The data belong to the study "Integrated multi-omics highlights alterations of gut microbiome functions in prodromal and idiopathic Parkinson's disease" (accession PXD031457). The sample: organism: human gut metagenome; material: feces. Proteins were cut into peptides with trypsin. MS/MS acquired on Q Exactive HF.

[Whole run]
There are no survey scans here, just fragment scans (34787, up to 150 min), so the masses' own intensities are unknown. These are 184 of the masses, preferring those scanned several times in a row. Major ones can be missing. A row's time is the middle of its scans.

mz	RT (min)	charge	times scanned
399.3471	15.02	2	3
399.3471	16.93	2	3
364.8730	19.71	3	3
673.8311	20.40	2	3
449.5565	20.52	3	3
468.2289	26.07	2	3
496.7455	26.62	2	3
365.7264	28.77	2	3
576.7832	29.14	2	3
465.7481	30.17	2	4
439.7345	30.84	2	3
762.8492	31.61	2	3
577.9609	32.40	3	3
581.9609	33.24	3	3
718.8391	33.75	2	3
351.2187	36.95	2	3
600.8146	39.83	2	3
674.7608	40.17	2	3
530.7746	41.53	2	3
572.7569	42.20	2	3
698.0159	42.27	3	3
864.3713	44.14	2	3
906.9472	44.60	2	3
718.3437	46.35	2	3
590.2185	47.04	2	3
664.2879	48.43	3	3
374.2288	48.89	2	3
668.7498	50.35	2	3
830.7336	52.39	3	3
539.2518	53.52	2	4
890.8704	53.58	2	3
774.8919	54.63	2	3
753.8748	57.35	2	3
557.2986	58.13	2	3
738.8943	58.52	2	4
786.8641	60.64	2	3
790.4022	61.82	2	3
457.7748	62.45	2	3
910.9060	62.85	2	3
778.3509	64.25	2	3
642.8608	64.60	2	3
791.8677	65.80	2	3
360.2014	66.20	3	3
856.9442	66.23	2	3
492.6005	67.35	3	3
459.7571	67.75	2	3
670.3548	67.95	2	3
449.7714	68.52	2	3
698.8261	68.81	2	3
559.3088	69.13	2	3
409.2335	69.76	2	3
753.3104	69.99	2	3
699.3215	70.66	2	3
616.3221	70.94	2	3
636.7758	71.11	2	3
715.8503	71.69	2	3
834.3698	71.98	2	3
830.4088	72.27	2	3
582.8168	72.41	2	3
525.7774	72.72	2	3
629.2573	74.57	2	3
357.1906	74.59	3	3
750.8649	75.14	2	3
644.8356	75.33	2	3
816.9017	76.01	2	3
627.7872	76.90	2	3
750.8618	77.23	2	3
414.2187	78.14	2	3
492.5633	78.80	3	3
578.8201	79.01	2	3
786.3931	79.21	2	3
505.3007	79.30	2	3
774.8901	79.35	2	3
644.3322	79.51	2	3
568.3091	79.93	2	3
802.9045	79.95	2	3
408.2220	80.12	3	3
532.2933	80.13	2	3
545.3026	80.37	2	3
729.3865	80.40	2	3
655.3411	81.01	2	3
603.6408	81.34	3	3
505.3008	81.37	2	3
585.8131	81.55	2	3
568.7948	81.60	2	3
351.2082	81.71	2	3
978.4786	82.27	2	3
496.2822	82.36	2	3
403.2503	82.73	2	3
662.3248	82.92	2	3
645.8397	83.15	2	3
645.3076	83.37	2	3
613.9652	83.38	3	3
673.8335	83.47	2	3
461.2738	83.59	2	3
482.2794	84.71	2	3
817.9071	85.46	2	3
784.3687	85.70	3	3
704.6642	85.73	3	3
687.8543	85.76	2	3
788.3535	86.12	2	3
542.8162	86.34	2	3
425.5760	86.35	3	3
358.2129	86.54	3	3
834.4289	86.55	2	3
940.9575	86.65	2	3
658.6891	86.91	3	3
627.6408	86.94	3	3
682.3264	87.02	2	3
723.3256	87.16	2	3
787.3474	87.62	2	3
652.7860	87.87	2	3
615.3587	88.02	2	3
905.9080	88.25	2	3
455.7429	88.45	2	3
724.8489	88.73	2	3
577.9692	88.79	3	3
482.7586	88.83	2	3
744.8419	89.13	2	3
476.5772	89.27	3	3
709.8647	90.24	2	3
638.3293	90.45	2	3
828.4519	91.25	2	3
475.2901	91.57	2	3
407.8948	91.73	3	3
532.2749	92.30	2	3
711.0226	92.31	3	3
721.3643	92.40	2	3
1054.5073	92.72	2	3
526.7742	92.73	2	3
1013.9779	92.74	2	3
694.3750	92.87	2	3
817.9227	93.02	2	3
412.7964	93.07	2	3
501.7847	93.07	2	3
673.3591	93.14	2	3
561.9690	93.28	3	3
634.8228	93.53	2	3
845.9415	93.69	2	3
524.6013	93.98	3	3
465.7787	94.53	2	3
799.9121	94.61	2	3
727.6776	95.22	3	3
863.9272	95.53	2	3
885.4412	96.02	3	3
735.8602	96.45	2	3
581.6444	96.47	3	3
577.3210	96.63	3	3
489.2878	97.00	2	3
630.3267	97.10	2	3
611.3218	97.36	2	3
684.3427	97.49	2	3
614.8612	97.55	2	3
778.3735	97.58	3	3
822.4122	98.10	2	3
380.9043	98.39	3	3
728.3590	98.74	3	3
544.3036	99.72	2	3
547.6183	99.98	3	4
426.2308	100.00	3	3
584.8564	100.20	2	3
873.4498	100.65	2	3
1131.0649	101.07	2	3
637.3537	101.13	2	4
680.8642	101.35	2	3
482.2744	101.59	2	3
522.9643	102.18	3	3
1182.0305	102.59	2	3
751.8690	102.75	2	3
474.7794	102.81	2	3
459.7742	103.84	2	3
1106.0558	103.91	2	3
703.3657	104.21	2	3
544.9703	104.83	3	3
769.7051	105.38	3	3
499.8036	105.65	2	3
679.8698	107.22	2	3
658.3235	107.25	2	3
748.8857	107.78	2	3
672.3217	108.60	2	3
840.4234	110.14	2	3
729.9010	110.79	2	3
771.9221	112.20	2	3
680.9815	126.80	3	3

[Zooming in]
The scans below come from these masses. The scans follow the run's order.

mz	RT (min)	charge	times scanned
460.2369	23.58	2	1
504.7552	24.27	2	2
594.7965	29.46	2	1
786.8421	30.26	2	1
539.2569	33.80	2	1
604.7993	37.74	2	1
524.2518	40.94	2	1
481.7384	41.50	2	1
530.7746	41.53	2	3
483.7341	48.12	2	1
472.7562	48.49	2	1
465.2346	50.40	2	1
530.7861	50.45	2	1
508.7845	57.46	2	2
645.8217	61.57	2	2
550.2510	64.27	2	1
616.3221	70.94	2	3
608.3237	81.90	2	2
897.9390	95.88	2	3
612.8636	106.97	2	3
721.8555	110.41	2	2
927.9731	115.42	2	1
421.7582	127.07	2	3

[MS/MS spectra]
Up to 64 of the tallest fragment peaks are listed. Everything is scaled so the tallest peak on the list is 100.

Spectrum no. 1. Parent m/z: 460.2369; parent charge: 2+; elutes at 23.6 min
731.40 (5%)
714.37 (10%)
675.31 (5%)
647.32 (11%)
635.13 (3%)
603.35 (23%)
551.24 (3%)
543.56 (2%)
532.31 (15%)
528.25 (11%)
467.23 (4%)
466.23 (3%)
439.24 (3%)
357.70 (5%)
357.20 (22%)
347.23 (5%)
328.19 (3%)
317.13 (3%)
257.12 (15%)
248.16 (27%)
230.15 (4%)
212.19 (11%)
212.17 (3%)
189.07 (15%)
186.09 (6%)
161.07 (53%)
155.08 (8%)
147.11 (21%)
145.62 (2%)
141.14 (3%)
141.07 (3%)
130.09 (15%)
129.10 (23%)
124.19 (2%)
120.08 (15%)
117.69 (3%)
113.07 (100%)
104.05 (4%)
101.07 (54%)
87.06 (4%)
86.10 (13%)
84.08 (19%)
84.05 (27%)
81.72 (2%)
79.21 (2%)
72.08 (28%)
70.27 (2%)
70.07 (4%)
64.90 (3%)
Proposed peptide: GMQAANVTK
Assignment confidence: fairly high
Fragment matches:
147.11  y1
248.16  y2
347.23  y3
532.31  y5
603.35  y6
731.40  y7
189.07  b2
317.13  b3
129.10  y1-18
130.09  y1-17
230.15  y2-18
714.37  y7-17
357.20  y7-18^2
161.07  a2
186.09  int AN
257.12  int AAN
72.08  imm. V
84.05  imm. Q-17
84.08  imm. K-17
87.06  imm. N
101.07  imm. Q
104.05  imm. M
357.70  y7-18^2 isotope

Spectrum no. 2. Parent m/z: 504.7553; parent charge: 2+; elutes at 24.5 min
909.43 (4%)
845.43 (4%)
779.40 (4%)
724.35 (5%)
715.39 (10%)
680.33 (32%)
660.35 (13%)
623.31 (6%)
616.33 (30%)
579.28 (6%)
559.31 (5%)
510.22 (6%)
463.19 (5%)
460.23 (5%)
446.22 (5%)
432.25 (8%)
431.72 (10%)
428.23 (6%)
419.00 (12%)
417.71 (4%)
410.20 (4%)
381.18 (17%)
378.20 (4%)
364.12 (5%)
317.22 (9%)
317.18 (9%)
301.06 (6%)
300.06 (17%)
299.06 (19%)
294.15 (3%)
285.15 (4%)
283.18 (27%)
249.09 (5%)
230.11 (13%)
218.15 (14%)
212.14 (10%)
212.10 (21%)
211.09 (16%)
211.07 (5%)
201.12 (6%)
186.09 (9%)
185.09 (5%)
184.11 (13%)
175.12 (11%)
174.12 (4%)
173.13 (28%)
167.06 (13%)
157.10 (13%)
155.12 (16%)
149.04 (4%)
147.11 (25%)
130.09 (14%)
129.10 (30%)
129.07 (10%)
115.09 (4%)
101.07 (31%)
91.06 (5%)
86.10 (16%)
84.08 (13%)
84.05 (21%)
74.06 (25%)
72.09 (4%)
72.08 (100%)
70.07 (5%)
Proposed peptide: AGTVTM[Oxidation]DVAK
Assignment confidence: high
Fragment matches:
147.11  y1
218.15  y2
317.22  y3
432.25  y4
579.28  y5
680.33  y6
779.40  y7
129.07  b2
230.11  b3
129.10  y1-18
130.09  y1-17
201.12  y2-17
616.33  y6-64
715.39  y7-64
431.72  y8-18^2
460.23  y9-18^2
212.10  b3-18
101.07  a2
364.12  int TM[Oxidation]D
463.19  int VTM[Oxidation]D
72.08  imm. V
74.06  imm. T
84.08  imm. K-17

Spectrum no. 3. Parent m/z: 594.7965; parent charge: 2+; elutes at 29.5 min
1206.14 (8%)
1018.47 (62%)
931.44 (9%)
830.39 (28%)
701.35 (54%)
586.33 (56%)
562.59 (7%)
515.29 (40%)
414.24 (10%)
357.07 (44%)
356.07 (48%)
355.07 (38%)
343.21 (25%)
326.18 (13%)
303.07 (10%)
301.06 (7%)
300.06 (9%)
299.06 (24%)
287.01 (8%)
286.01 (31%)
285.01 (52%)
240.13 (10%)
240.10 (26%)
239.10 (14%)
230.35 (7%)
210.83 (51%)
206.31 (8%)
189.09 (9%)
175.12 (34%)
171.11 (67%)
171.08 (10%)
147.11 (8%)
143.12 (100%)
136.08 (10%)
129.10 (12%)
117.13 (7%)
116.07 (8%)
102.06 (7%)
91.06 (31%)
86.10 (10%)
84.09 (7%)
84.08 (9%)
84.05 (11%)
Proposed peptide: AVSTEDATAPAR
Assignment confidence: high
Fragment matches:
175.12  y1
343.21  y3
414.24  y4
515.29  y5
586.33  y6
701.35  y7
830.39  y8
931.44  y9
1018.47  y10
171.11  b2
326.18  y3-17
240.13  b3-18
143.12  a2
171.08  int ST-18
189.09  int ST
84.05  imm. E-18
102.06  imm. E

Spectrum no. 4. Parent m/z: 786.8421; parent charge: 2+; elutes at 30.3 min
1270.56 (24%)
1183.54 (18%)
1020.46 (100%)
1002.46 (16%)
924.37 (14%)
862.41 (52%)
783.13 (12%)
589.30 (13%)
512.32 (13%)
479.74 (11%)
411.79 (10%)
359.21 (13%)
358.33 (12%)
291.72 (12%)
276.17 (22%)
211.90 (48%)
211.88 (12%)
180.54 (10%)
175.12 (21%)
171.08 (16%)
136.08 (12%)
Proposed peptide: GGSTSYGTGSETESPR
Assignment confidence: fairly high
Fragment matches:
175.12  y1
359.21  y3
589.30  y5
862.41  y8
1020.46  y10
1183.54  y11
1270.56  y12
1002.46  y10-18
136.08  imm. Y

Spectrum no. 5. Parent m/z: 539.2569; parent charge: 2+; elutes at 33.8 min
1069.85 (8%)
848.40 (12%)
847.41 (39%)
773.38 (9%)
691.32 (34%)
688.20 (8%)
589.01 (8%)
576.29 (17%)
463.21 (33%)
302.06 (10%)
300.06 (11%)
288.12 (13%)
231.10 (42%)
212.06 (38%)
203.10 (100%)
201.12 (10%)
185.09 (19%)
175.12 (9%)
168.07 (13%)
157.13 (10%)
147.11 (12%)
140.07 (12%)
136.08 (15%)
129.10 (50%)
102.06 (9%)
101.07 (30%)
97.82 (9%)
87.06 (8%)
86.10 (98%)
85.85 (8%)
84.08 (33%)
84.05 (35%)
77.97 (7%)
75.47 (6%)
Proposed peptide: TEGVDLSNDK
Assignment confidence: high
Fragment matches:
147.11  y1
463.21  y4
576.29  y5
691.32  y6
847.41  y8
231.10  b2
288.12  b3
129.10  y1-18
773.38  y7-17
203.10  a2
201.12  int LS
84.05  imm. E-18
84.08  imm. K-17
86.10  imm. L/I
87.06  imm. N
102.06  imm. E
848.40  y8 isotope

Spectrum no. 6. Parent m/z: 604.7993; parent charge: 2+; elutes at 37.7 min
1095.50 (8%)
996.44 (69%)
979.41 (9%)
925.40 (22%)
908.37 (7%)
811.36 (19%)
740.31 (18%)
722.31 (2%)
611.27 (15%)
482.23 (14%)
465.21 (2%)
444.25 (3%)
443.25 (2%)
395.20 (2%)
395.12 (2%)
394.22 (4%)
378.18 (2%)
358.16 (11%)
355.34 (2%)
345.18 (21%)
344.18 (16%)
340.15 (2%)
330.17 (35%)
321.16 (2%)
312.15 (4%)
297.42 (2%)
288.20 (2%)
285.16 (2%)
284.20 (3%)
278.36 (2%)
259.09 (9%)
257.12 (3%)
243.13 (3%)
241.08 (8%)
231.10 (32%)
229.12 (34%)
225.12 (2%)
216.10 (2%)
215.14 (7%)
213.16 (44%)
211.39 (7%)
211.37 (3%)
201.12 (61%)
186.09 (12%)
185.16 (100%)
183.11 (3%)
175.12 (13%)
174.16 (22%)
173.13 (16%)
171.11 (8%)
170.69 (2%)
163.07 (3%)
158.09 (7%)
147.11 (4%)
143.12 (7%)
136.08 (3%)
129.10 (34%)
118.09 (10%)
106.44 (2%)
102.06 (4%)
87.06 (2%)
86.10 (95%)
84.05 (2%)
Proposed peptide: IVANAEESGYR
Assignment confidence: high
Fragment matches:
175.12  y1
395.20  y3
482.23  y4
611.27  y5
740.31  y6
811.36  y7
925.40  y8
996.44  y9
1095.50  y10
213.16  b2
284.20  b3
158.09  y1-17
321.16  y2-17
378.18  y3-17
465.21  y4-17
722.31  y6-18
908.37  y8-17
979.41  y9-17
185.16  a2
143.12  int VA-28
171.11  int VA
186.09  int AN
231.10  int EE-28
241.08  int EE-18
257.12  int ANA
259.09  int EE
285.16  int VAN
84.05  imm. E-18
86.10  imm. L/I
87.06  imm. N
102.06  imm. E
136.08  imm. Y

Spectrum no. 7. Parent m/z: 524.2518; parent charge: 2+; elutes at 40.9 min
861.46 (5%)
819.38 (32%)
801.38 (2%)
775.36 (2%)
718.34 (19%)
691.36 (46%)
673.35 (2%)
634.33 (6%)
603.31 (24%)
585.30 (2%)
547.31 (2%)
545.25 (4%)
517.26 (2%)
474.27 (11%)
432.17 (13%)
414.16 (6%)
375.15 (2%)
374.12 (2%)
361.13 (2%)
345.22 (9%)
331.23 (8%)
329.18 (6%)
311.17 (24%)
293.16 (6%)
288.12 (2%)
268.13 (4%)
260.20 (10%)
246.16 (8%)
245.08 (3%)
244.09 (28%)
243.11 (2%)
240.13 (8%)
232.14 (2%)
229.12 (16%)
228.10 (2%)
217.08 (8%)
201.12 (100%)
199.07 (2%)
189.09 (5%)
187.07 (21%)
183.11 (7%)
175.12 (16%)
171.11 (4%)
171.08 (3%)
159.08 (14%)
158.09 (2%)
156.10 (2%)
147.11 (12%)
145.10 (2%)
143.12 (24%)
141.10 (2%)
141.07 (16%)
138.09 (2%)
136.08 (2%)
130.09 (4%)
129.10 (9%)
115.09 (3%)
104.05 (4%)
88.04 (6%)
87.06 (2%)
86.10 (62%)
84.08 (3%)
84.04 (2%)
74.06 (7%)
Proposed peptide: DLTDEEVAR
Assignment confidence: high
Fragment matches:
175.12  y1
246.16  y2
345.22  y3
474.27  y4
603.31  y5
718.34  y6
819.38  y7
229.12  b2
158.09  y1-17
585.30  y5-18
801.38  y7-18
88.04  a1
201.12  a2
143.12  int VA-28
171.11  int VA
189.09  int TD-28
199.07  int TD-18
217.08  int TD
245.08  int DE
374.12  int DEE
74.06  imm. T
84.04  imm. E-18
86.10  imm. L/I

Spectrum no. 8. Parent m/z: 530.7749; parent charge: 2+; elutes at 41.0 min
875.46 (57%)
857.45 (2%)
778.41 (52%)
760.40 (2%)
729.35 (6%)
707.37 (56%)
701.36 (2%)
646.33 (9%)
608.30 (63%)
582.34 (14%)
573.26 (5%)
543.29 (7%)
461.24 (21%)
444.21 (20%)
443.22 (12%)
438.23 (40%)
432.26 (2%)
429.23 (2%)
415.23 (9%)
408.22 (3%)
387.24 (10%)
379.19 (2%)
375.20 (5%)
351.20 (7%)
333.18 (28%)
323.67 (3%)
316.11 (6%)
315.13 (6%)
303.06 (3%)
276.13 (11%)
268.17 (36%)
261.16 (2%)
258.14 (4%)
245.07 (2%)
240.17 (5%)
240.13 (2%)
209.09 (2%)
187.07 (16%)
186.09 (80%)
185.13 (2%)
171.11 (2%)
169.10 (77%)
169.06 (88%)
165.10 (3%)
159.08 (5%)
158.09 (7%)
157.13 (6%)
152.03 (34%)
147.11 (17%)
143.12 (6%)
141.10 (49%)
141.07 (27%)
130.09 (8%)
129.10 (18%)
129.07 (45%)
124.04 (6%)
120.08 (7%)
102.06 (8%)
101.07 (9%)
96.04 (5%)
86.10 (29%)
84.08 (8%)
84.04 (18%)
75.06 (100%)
Proposed peptide: GQPAVFQGEK
Assignment confidence: high
Fragment matches:
147.11  y1
333.18  y3
461.24  y4
608.30  y5
707.37  y6
778.41  y7
875.46  y8
438.23  y8^2
186.09  b2
129.10  y1-18
130.09  y1-17
258.14  y2-18
443.22  y4-18
444.21  y4-17
760.40  y7-18
857.45  y8-18
429.23  y8-18^2
169.06  b2-17
158.09  a2
141.10  int PA-28
143.12  int AV-28
159.08  int GE-28
169.10  int PA
171.11  int AV
187.07  int GE
268.17  int PAV
276.13  int FQ
315.13  int QGE
375.20  int VFQ
415.23  int PAVF
543.29  int PAVFQ
84.04  imm. E-18
84.08  imm. K-17
101.07  imm. Q
102.06  imm. E
120.08  imm. F

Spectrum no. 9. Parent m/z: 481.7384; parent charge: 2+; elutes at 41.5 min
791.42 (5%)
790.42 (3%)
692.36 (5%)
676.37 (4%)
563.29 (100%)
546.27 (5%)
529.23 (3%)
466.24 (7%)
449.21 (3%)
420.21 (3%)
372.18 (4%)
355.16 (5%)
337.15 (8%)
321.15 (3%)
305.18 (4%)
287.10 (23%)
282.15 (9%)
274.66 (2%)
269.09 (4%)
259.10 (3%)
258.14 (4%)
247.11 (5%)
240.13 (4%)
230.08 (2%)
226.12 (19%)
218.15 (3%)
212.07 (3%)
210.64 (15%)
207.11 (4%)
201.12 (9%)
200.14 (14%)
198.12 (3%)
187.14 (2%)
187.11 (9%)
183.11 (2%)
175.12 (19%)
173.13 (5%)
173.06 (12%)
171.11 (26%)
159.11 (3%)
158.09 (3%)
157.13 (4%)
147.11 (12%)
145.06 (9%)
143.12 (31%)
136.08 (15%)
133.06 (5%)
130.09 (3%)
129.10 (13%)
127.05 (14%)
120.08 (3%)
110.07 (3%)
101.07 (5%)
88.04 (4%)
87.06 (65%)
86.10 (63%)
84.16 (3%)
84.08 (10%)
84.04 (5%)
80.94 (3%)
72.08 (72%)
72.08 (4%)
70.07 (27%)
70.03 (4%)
Proposed peptide: GDNLPQYR
Assignment confidence: fairly high
Fragment matches:
175.12  y1
466.24  y3
563.29  y4
282.15  y4^2
676.37  y5
790.42  y6
173.06  b2
287.10  b3
158.09  y1-17
321.15  y2-17
449.21  y3-17
546.27  y4-17
269.09  b3-18
145.06  a2
259.10  a3
198.12  int PQ-28
226.12  int PQ
230.08  int DN
70.07  imm. P
84.04  imm. Q-17
86.10  imm. L/I
87.06  imm. N
88.04  imm. D
101.07  imm. Q
136.08  imm. Y

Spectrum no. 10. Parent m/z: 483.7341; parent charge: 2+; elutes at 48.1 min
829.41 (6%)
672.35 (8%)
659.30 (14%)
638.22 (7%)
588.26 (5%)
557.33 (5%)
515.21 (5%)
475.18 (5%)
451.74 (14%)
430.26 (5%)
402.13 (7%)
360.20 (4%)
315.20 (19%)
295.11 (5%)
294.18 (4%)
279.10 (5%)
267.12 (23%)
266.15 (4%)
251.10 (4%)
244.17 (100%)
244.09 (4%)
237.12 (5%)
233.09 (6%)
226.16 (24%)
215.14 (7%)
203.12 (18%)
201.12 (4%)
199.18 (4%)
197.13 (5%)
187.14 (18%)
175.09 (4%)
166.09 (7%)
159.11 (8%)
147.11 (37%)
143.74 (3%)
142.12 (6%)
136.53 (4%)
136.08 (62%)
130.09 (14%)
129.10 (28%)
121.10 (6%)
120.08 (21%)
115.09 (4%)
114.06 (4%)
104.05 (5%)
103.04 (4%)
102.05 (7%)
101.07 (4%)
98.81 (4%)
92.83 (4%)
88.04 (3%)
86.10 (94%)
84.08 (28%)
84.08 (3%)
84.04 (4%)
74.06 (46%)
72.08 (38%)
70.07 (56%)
Proposed peptide: M[Oxidation]FDEIAPK
Assignment confidence: high
Fragment matches:
147.11  y1
244.17  y2
315.20  y3
557.33  y5
672.35  y6
295.11  b2
129.10  y1-18
130.09  y1-17
226.16  y2-18
475.18  b4-64
588.26  b5-64
659.30  b6-64
267.12  a2
451.74  p-64^2
70.07  imm. P
84.04  imm. E-18
84.08  imm. K-17
86.10  imm. L/I
88.04  imm. D
102.05  imm. E
104.05  imm. M
120.08  imm. F

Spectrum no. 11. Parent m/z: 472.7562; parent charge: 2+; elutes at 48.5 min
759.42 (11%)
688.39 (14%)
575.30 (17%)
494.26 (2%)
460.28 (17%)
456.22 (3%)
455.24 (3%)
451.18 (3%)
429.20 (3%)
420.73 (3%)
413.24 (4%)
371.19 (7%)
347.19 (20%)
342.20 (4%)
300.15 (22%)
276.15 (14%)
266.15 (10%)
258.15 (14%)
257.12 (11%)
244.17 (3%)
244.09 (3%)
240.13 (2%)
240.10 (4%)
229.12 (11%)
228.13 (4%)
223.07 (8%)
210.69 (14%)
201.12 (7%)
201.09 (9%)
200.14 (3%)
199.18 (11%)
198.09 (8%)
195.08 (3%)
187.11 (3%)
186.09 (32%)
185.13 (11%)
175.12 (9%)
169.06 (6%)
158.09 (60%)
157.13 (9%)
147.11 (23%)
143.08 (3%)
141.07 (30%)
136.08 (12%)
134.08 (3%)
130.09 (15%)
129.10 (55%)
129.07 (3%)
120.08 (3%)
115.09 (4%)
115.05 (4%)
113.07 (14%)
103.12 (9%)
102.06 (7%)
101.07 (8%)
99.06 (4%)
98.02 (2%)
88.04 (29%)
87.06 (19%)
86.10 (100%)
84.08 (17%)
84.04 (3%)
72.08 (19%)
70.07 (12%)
Proposed peptide: NAADLIAEK
Assignment confidence: high
Fragment matches:
147.11  y1
276.15  y2
347.19  y3
460.28  y4
688.39  y6
759.42  y7
186.09  b2
257.12  b3
129.10  y1-18
130.09  y1-17
258.15  y2-18
169.06  b2-17
240.10  b3-17
87.06  a1
158.09  a2
115.09  int AA-28
143.08  int AA
157.13  int IA-28
185.13  int IA
201.09  int AE
201.12  int DL-28
229.12  int DL
300.15  int ADL
342.20  int DLI
371.19  int AADL
413.24  int ADLI
84.04  imm. E-18
84.08  imm. K-17
86.10  imm. L/I
88.04  imm. D
102.06  imm. E

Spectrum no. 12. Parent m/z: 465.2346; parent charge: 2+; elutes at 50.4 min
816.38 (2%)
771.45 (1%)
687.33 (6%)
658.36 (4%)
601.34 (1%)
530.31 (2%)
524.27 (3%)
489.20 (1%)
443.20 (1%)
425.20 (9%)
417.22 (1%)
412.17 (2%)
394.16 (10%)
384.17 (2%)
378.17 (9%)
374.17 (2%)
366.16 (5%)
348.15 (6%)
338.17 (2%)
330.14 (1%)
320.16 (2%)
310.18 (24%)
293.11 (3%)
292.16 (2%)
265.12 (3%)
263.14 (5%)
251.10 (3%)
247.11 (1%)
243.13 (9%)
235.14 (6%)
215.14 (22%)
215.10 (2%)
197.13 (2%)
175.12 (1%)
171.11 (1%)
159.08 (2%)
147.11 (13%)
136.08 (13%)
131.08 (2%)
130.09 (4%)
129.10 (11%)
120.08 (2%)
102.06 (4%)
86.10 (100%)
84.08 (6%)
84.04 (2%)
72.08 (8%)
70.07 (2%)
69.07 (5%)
Proposed peptide: IEYVDYK
Assignment confidence: fairly high
Fragment matches:
147.11  y1
310.18  y2
425.20  y3
524.27  y4
687.33  y5
816.38  y6
243.13  b2
129.10  y1-18
130.09  y1-17
292.16  y2-18
215.14  a2
215.10  int VD
235.14  int YV-28
263.14  int YV
265.12  int EY-28
293.11  int EY
378.17  int YVD
72.08  imm. V
84.04  imm. E-18
84.08  imm. K-17
86.10  imm. L/I
102.06  imm. E
136.08  imm. Y

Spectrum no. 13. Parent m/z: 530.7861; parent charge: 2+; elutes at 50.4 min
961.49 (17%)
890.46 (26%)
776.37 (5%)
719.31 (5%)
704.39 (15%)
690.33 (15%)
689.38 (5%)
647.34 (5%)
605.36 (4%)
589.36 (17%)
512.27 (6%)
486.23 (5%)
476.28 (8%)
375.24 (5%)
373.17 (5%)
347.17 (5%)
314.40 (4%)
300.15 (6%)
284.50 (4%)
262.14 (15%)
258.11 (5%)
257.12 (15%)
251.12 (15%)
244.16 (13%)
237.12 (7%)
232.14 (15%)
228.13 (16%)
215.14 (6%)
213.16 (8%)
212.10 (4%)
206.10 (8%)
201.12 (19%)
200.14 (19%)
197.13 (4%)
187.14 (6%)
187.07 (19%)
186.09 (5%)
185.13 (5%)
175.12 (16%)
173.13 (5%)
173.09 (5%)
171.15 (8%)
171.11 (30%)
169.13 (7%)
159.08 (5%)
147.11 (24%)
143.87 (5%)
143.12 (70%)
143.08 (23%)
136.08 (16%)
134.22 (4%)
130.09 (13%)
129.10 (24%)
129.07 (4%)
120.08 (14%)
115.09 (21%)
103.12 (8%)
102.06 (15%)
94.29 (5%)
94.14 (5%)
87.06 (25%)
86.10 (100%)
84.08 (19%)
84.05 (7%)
Proposed peptide: VAGEDLTISR
Assignment confidence: high
Fragment matches:
175.12  y1
375.24  y3
476.28  y4
589.36  y5
704.39  y6
890.46  y8
961.49  y9
171.11  b2
228.13  b3
143.12  a2
200.14  a3
129.07  int AG
159.08  int GE-28
173.13  int IS-28
187.07  int GE
187.14  int LT-28
197.13  int LT-18
201.12  int IS
215.14  int LT
258.11  int AGE
84.05  imm. E-18
86.10  imm. L/I
102.06  imm. E

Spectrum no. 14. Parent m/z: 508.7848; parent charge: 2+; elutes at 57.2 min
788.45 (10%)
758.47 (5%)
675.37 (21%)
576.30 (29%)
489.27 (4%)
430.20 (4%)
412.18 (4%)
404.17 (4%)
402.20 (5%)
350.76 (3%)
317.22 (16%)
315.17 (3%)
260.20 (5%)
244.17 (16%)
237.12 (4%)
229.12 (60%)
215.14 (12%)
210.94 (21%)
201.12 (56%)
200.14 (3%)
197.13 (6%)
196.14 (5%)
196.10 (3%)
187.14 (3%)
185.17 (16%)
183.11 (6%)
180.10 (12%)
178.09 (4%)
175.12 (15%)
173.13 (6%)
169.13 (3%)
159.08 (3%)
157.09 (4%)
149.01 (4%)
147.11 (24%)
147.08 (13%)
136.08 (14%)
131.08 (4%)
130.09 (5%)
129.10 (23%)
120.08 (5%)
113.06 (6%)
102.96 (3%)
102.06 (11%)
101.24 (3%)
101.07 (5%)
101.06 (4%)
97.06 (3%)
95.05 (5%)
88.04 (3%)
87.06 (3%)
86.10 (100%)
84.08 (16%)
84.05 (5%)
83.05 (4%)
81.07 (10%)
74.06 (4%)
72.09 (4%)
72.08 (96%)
Proposed peptide: VELVSGDGLK
Assignment confidence: high
Fragment matches:
147.11  y1
260.20  y2
317.22  y3
489.27  y5
576.30  y6
675.37  y7
788.45  y8
229.12  b2
129.10  y1-18
130.09  y1-17
201.12  a2
72.08  imm. V
84.05  imm. E-18
84.08  imm. K-17
86.10  imm. L/I
88.04  imm. D
102.06  imm. E

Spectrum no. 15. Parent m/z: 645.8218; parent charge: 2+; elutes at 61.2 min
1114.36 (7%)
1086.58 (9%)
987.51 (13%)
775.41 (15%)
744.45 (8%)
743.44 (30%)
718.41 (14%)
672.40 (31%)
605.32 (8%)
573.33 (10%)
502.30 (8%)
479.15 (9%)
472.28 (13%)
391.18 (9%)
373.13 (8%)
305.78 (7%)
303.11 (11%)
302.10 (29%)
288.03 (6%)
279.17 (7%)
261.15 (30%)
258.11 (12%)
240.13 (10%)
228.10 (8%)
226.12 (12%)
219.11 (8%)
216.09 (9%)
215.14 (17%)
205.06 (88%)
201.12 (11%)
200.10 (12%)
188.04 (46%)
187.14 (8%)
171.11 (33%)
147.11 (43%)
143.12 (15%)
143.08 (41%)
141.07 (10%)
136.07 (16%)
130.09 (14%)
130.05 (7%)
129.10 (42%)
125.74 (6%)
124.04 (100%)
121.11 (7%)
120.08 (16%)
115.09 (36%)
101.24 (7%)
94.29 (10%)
Proposed peptide: GM[Oxidation]VDEGLAQINK
Assignment confidence: high
Fragment matches:
147.11  y1
261.15  y2
502.30  y4
573.33  y5
743.44  y7
987.51  y9
1086.58  y10
205.06  b2
129.10  y1-18
130.09  y1-17
141.07  b2-64
240.13  b3-64
302.10  int DEG
303.11  int DEG isotope
744.45  y7 isotope

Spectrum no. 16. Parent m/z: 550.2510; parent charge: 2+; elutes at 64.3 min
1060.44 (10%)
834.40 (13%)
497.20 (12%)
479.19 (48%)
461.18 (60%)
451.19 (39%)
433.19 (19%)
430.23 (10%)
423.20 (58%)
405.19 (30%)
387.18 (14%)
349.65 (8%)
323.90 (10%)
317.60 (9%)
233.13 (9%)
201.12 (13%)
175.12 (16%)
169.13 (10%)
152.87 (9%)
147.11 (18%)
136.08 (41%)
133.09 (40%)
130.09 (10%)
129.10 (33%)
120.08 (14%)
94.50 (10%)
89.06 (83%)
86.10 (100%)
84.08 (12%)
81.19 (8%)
Proposed peptide: unassigned

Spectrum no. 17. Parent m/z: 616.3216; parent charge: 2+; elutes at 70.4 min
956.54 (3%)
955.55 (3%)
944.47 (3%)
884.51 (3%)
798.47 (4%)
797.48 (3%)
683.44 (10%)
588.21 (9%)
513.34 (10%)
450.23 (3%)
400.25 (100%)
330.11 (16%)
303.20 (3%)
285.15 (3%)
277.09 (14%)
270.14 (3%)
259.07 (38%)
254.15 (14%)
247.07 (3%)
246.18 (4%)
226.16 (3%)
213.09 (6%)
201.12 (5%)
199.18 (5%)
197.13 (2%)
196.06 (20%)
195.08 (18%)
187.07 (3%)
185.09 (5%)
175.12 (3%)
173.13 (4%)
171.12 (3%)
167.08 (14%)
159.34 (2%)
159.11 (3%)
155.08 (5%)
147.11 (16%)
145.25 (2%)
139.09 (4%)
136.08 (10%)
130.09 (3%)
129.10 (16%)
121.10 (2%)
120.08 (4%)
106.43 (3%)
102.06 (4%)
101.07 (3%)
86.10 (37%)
Proposed peptide: EM[Oxidation]ASNGLIPGVK
Assignment confidence: high
Fragment matches:
147.11  y1
246.18  y2
303.20  y3
400.25  y4
513.34  y5
683.44  y7
797.48  y8
884.51  y9
955.55  y10
277.09  b2
129.10  y1-18
130.09  y1-17
213.09  b2-64
259.07  b2-18
330.11  b3-18
588.21  b6-18
102.06  a1
155.08  int PG
171.12  int GL
254.15  int PGV
285.15  int NGL
86.10  imm. L/I
956.54  y10 isotope

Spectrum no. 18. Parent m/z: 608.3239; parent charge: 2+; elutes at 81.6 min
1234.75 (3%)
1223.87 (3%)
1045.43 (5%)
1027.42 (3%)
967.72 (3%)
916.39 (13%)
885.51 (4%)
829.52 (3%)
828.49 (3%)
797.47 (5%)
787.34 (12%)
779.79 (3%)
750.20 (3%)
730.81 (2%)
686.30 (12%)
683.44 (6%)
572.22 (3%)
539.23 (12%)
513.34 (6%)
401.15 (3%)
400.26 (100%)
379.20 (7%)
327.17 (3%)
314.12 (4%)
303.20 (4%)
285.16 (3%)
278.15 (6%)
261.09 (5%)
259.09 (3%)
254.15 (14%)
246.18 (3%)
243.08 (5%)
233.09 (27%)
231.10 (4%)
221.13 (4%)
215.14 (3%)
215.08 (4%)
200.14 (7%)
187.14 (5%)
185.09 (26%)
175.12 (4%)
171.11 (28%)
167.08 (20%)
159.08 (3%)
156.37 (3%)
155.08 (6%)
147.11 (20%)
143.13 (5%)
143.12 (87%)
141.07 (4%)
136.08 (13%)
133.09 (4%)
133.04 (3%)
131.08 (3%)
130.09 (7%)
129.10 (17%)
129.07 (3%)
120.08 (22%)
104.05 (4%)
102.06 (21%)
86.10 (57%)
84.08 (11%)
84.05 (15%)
Relative to scan 17, this peptide measures about 16.00 Da lighter. Recurring here: that scan's y1, y2, y3, y4, y5 and y7. Moved by the same mass: scan 17's b2 to 261.09.
Proposed peptide: EMASNGLIPGVK
Assignment confidence: high
Fragment matches:
147.11  y1
246.18  y2
303.20  y3
400.26  y4
513.34  y5
683.44  y7
261.09  b2
129.10  y1-18
130.09  y1-17
243.08  b2-18
314.12  b3-18
401.15  b4-18
572.22  b6-18
102.06  a1
233.09  a2
131.08  int AS-28
141.07  int AS-18
143.12  int GL-28
155.08  int PG
159.08  int AS
171.11  int GL
254.15  int PGV
285.16  int NGL
84.05  imm. E-18
84.08  imm. K-17
86.10  imm. L/I
104.05  imm. M

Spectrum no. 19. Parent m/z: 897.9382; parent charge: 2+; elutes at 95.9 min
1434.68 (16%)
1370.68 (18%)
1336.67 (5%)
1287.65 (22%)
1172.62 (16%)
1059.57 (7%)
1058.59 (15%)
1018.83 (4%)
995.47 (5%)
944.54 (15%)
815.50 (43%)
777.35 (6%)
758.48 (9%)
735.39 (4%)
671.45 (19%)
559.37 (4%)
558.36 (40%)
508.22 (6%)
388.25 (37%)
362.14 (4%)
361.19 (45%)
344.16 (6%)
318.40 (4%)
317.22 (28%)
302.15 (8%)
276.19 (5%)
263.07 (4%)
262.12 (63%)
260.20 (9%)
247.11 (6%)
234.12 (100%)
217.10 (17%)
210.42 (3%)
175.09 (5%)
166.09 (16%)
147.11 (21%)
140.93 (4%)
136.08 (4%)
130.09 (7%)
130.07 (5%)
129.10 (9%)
Proposed peptide: NFVM[Oxidation]DNNEGSLGLAGLK
Assignment confidence: high
Fragment matches:
147.11  y1
260.20  y2
317.22  y3
388.25  y4
558.36  y6
671.45  y7
758.48  y8
815.50  y9
944.54  y10
1058.59  y11
1172.62  y12
1287.65  y13
1434.68  y14
262.12  b2
361.19  b3
508.22  b4
129.10  y1-18
130.09  y1-17
1370.68  y14-64
344.16  b3-17
234.12  a2
247.11  int VM[Oxidation]
263.07  int M[Oxidation]D
362.14  int VM[Oxidation]D

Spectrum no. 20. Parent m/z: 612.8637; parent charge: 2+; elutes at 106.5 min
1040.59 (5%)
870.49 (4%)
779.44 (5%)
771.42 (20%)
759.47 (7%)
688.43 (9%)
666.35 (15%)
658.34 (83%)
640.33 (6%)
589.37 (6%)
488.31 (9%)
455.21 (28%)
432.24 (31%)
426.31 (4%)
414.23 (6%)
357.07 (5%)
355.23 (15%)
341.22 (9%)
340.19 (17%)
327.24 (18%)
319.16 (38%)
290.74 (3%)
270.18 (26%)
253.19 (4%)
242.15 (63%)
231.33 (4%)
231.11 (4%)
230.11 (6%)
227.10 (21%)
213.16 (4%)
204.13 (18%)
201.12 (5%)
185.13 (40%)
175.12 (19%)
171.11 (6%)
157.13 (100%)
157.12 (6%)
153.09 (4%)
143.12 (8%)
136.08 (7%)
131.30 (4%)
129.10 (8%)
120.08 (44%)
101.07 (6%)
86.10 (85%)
Proposed peptide: AIGLVIPELS[Formyl]GK
Assignment confidence: fairly high
Fragment matches:
204.13  y2
319.16  y3
432.24  y4
658.34  y6
771.42  y7
870.49  y8
1040.59  y10
185.13  b2
242.15  b3
355.23  b4
129.10  y1-18
414.23  y4-18
640.33  y6-18
157.13  a2
327.24  a4
143.12  int IG-28
171.11  int IG
213.16  int LV
227.10  int PE
270.18  int GLV
340.19  int IPE
455.21  int PELS[Formyl]
86.10  imm. L/I

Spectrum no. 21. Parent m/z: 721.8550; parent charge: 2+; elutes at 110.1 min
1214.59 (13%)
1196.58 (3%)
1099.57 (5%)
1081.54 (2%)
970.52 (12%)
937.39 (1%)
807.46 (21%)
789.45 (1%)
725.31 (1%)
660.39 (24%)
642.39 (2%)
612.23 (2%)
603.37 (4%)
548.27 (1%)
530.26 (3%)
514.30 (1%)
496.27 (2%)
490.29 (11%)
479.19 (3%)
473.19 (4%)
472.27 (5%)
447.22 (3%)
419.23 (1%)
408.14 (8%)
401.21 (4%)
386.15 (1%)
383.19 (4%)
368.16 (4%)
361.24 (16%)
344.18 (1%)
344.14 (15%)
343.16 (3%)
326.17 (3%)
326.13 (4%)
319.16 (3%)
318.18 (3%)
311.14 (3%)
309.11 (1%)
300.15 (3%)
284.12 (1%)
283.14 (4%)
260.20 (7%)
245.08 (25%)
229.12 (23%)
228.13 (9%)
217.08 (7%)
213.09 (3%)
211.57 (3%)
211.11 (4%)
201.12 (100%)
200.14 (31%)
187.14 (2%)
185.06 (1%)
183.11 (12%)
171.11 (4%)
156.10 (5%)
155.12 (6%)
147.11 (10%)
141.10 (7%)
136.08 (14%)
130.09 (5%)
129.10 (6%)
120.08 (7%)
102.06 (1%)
Proposed peptide: ELDDYFGLETLK
Assignment confidence: high
Fragment matches:
147.11  y1
260.20  y2
361.24  y3
490.29  y4
603.37  y5
660.39  y6
807.46  y7
970.52  y8
473.19  b4
129.10  y1-18
130.09  y1-17
472.27  y4-18
789.45  y7-18
102.06  a1
300.15  int GLE
318.18  int FGL
326.17  int LET-18
344.14  int LDD
344.18  int LET
368.16  int YFG
401.21  int GLET
447.22  int FGLE
120.08  imm. F
136.08  imm. Y

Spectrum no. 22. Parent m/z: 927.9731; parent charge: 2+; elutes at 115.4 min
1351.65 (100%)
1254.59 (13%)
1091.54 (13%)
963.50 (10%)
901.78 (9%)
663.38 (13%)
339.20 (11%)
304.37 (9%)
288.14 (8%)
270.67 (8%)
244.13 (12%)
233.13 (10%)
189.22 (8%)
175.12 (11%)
Proposed peptide: GVSLFPYGAGAGDLEFVR
Assignment confidence: fairly high
Fragment matches:
175.12  y1
663.38  y5
963.50  y9
1091.54  y11
1254.59  y12
1351.65  y13
244.13  b3
339.20  b4-18

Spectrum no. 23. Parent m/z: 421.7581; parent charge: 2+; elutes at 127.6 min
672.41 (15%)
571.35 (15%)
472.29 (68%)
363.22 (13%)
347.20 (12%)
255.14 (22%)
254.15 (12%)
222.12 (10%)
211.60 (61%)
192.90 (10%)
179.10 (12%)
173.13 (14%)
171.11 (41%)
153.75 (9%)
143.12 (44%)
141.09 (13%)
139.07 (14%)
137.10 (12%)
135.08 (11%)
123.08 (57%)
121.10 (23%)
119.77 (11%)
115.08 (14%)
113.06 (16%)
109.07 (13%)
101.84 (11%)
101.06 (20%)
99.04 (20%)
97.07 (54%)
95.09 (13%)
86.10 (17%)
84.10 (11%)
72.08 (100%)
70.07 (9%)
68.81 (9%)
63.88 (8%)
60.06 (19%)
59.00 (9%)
Proposed peptide: no peptide assigned

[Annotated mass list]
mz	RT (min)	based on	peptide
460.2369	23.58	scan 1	GMQAANVTK
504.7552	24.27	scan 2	AGTVTM[Oxidation]DVAK
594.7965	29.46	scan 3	AVSTEDATAPAR
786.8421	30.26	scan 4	GGSTSYGTGSETESPR
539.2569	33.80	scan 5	TEGVDLSNDK
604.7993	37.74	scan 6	IVANAEESGYR
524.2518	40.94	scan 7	DLTDEEVAR
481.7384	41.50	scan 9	GDNLPQYR
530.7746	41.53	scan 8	GQPAVFQGEK
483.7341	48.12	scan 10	M[Oxidation]FDEIAPK
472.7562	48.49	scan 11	NAADLIAEK
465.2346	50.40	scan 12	IEYVDYK
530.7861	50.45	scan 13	VAGEDLTISR
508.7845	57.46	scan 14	VELVSGDGLK
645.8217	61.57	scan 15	GM[Oxidation]VDEGLAQINK
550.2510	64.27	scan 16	no label
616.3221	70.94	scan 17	EM[Oxidation]ASNGLIPGVK
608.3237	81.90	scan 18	EMASNGLIPGVK
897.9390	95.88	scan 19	NFVM[Oxidation]DNNEGSLGLAGLK
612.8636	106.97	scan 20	AIGLVIPELS[Formyl]GK
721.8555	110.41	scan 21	ELDDYFGLETLK
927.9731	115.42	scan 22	GVSLFPYGAGAGDLEFVR
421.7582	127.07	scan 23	no label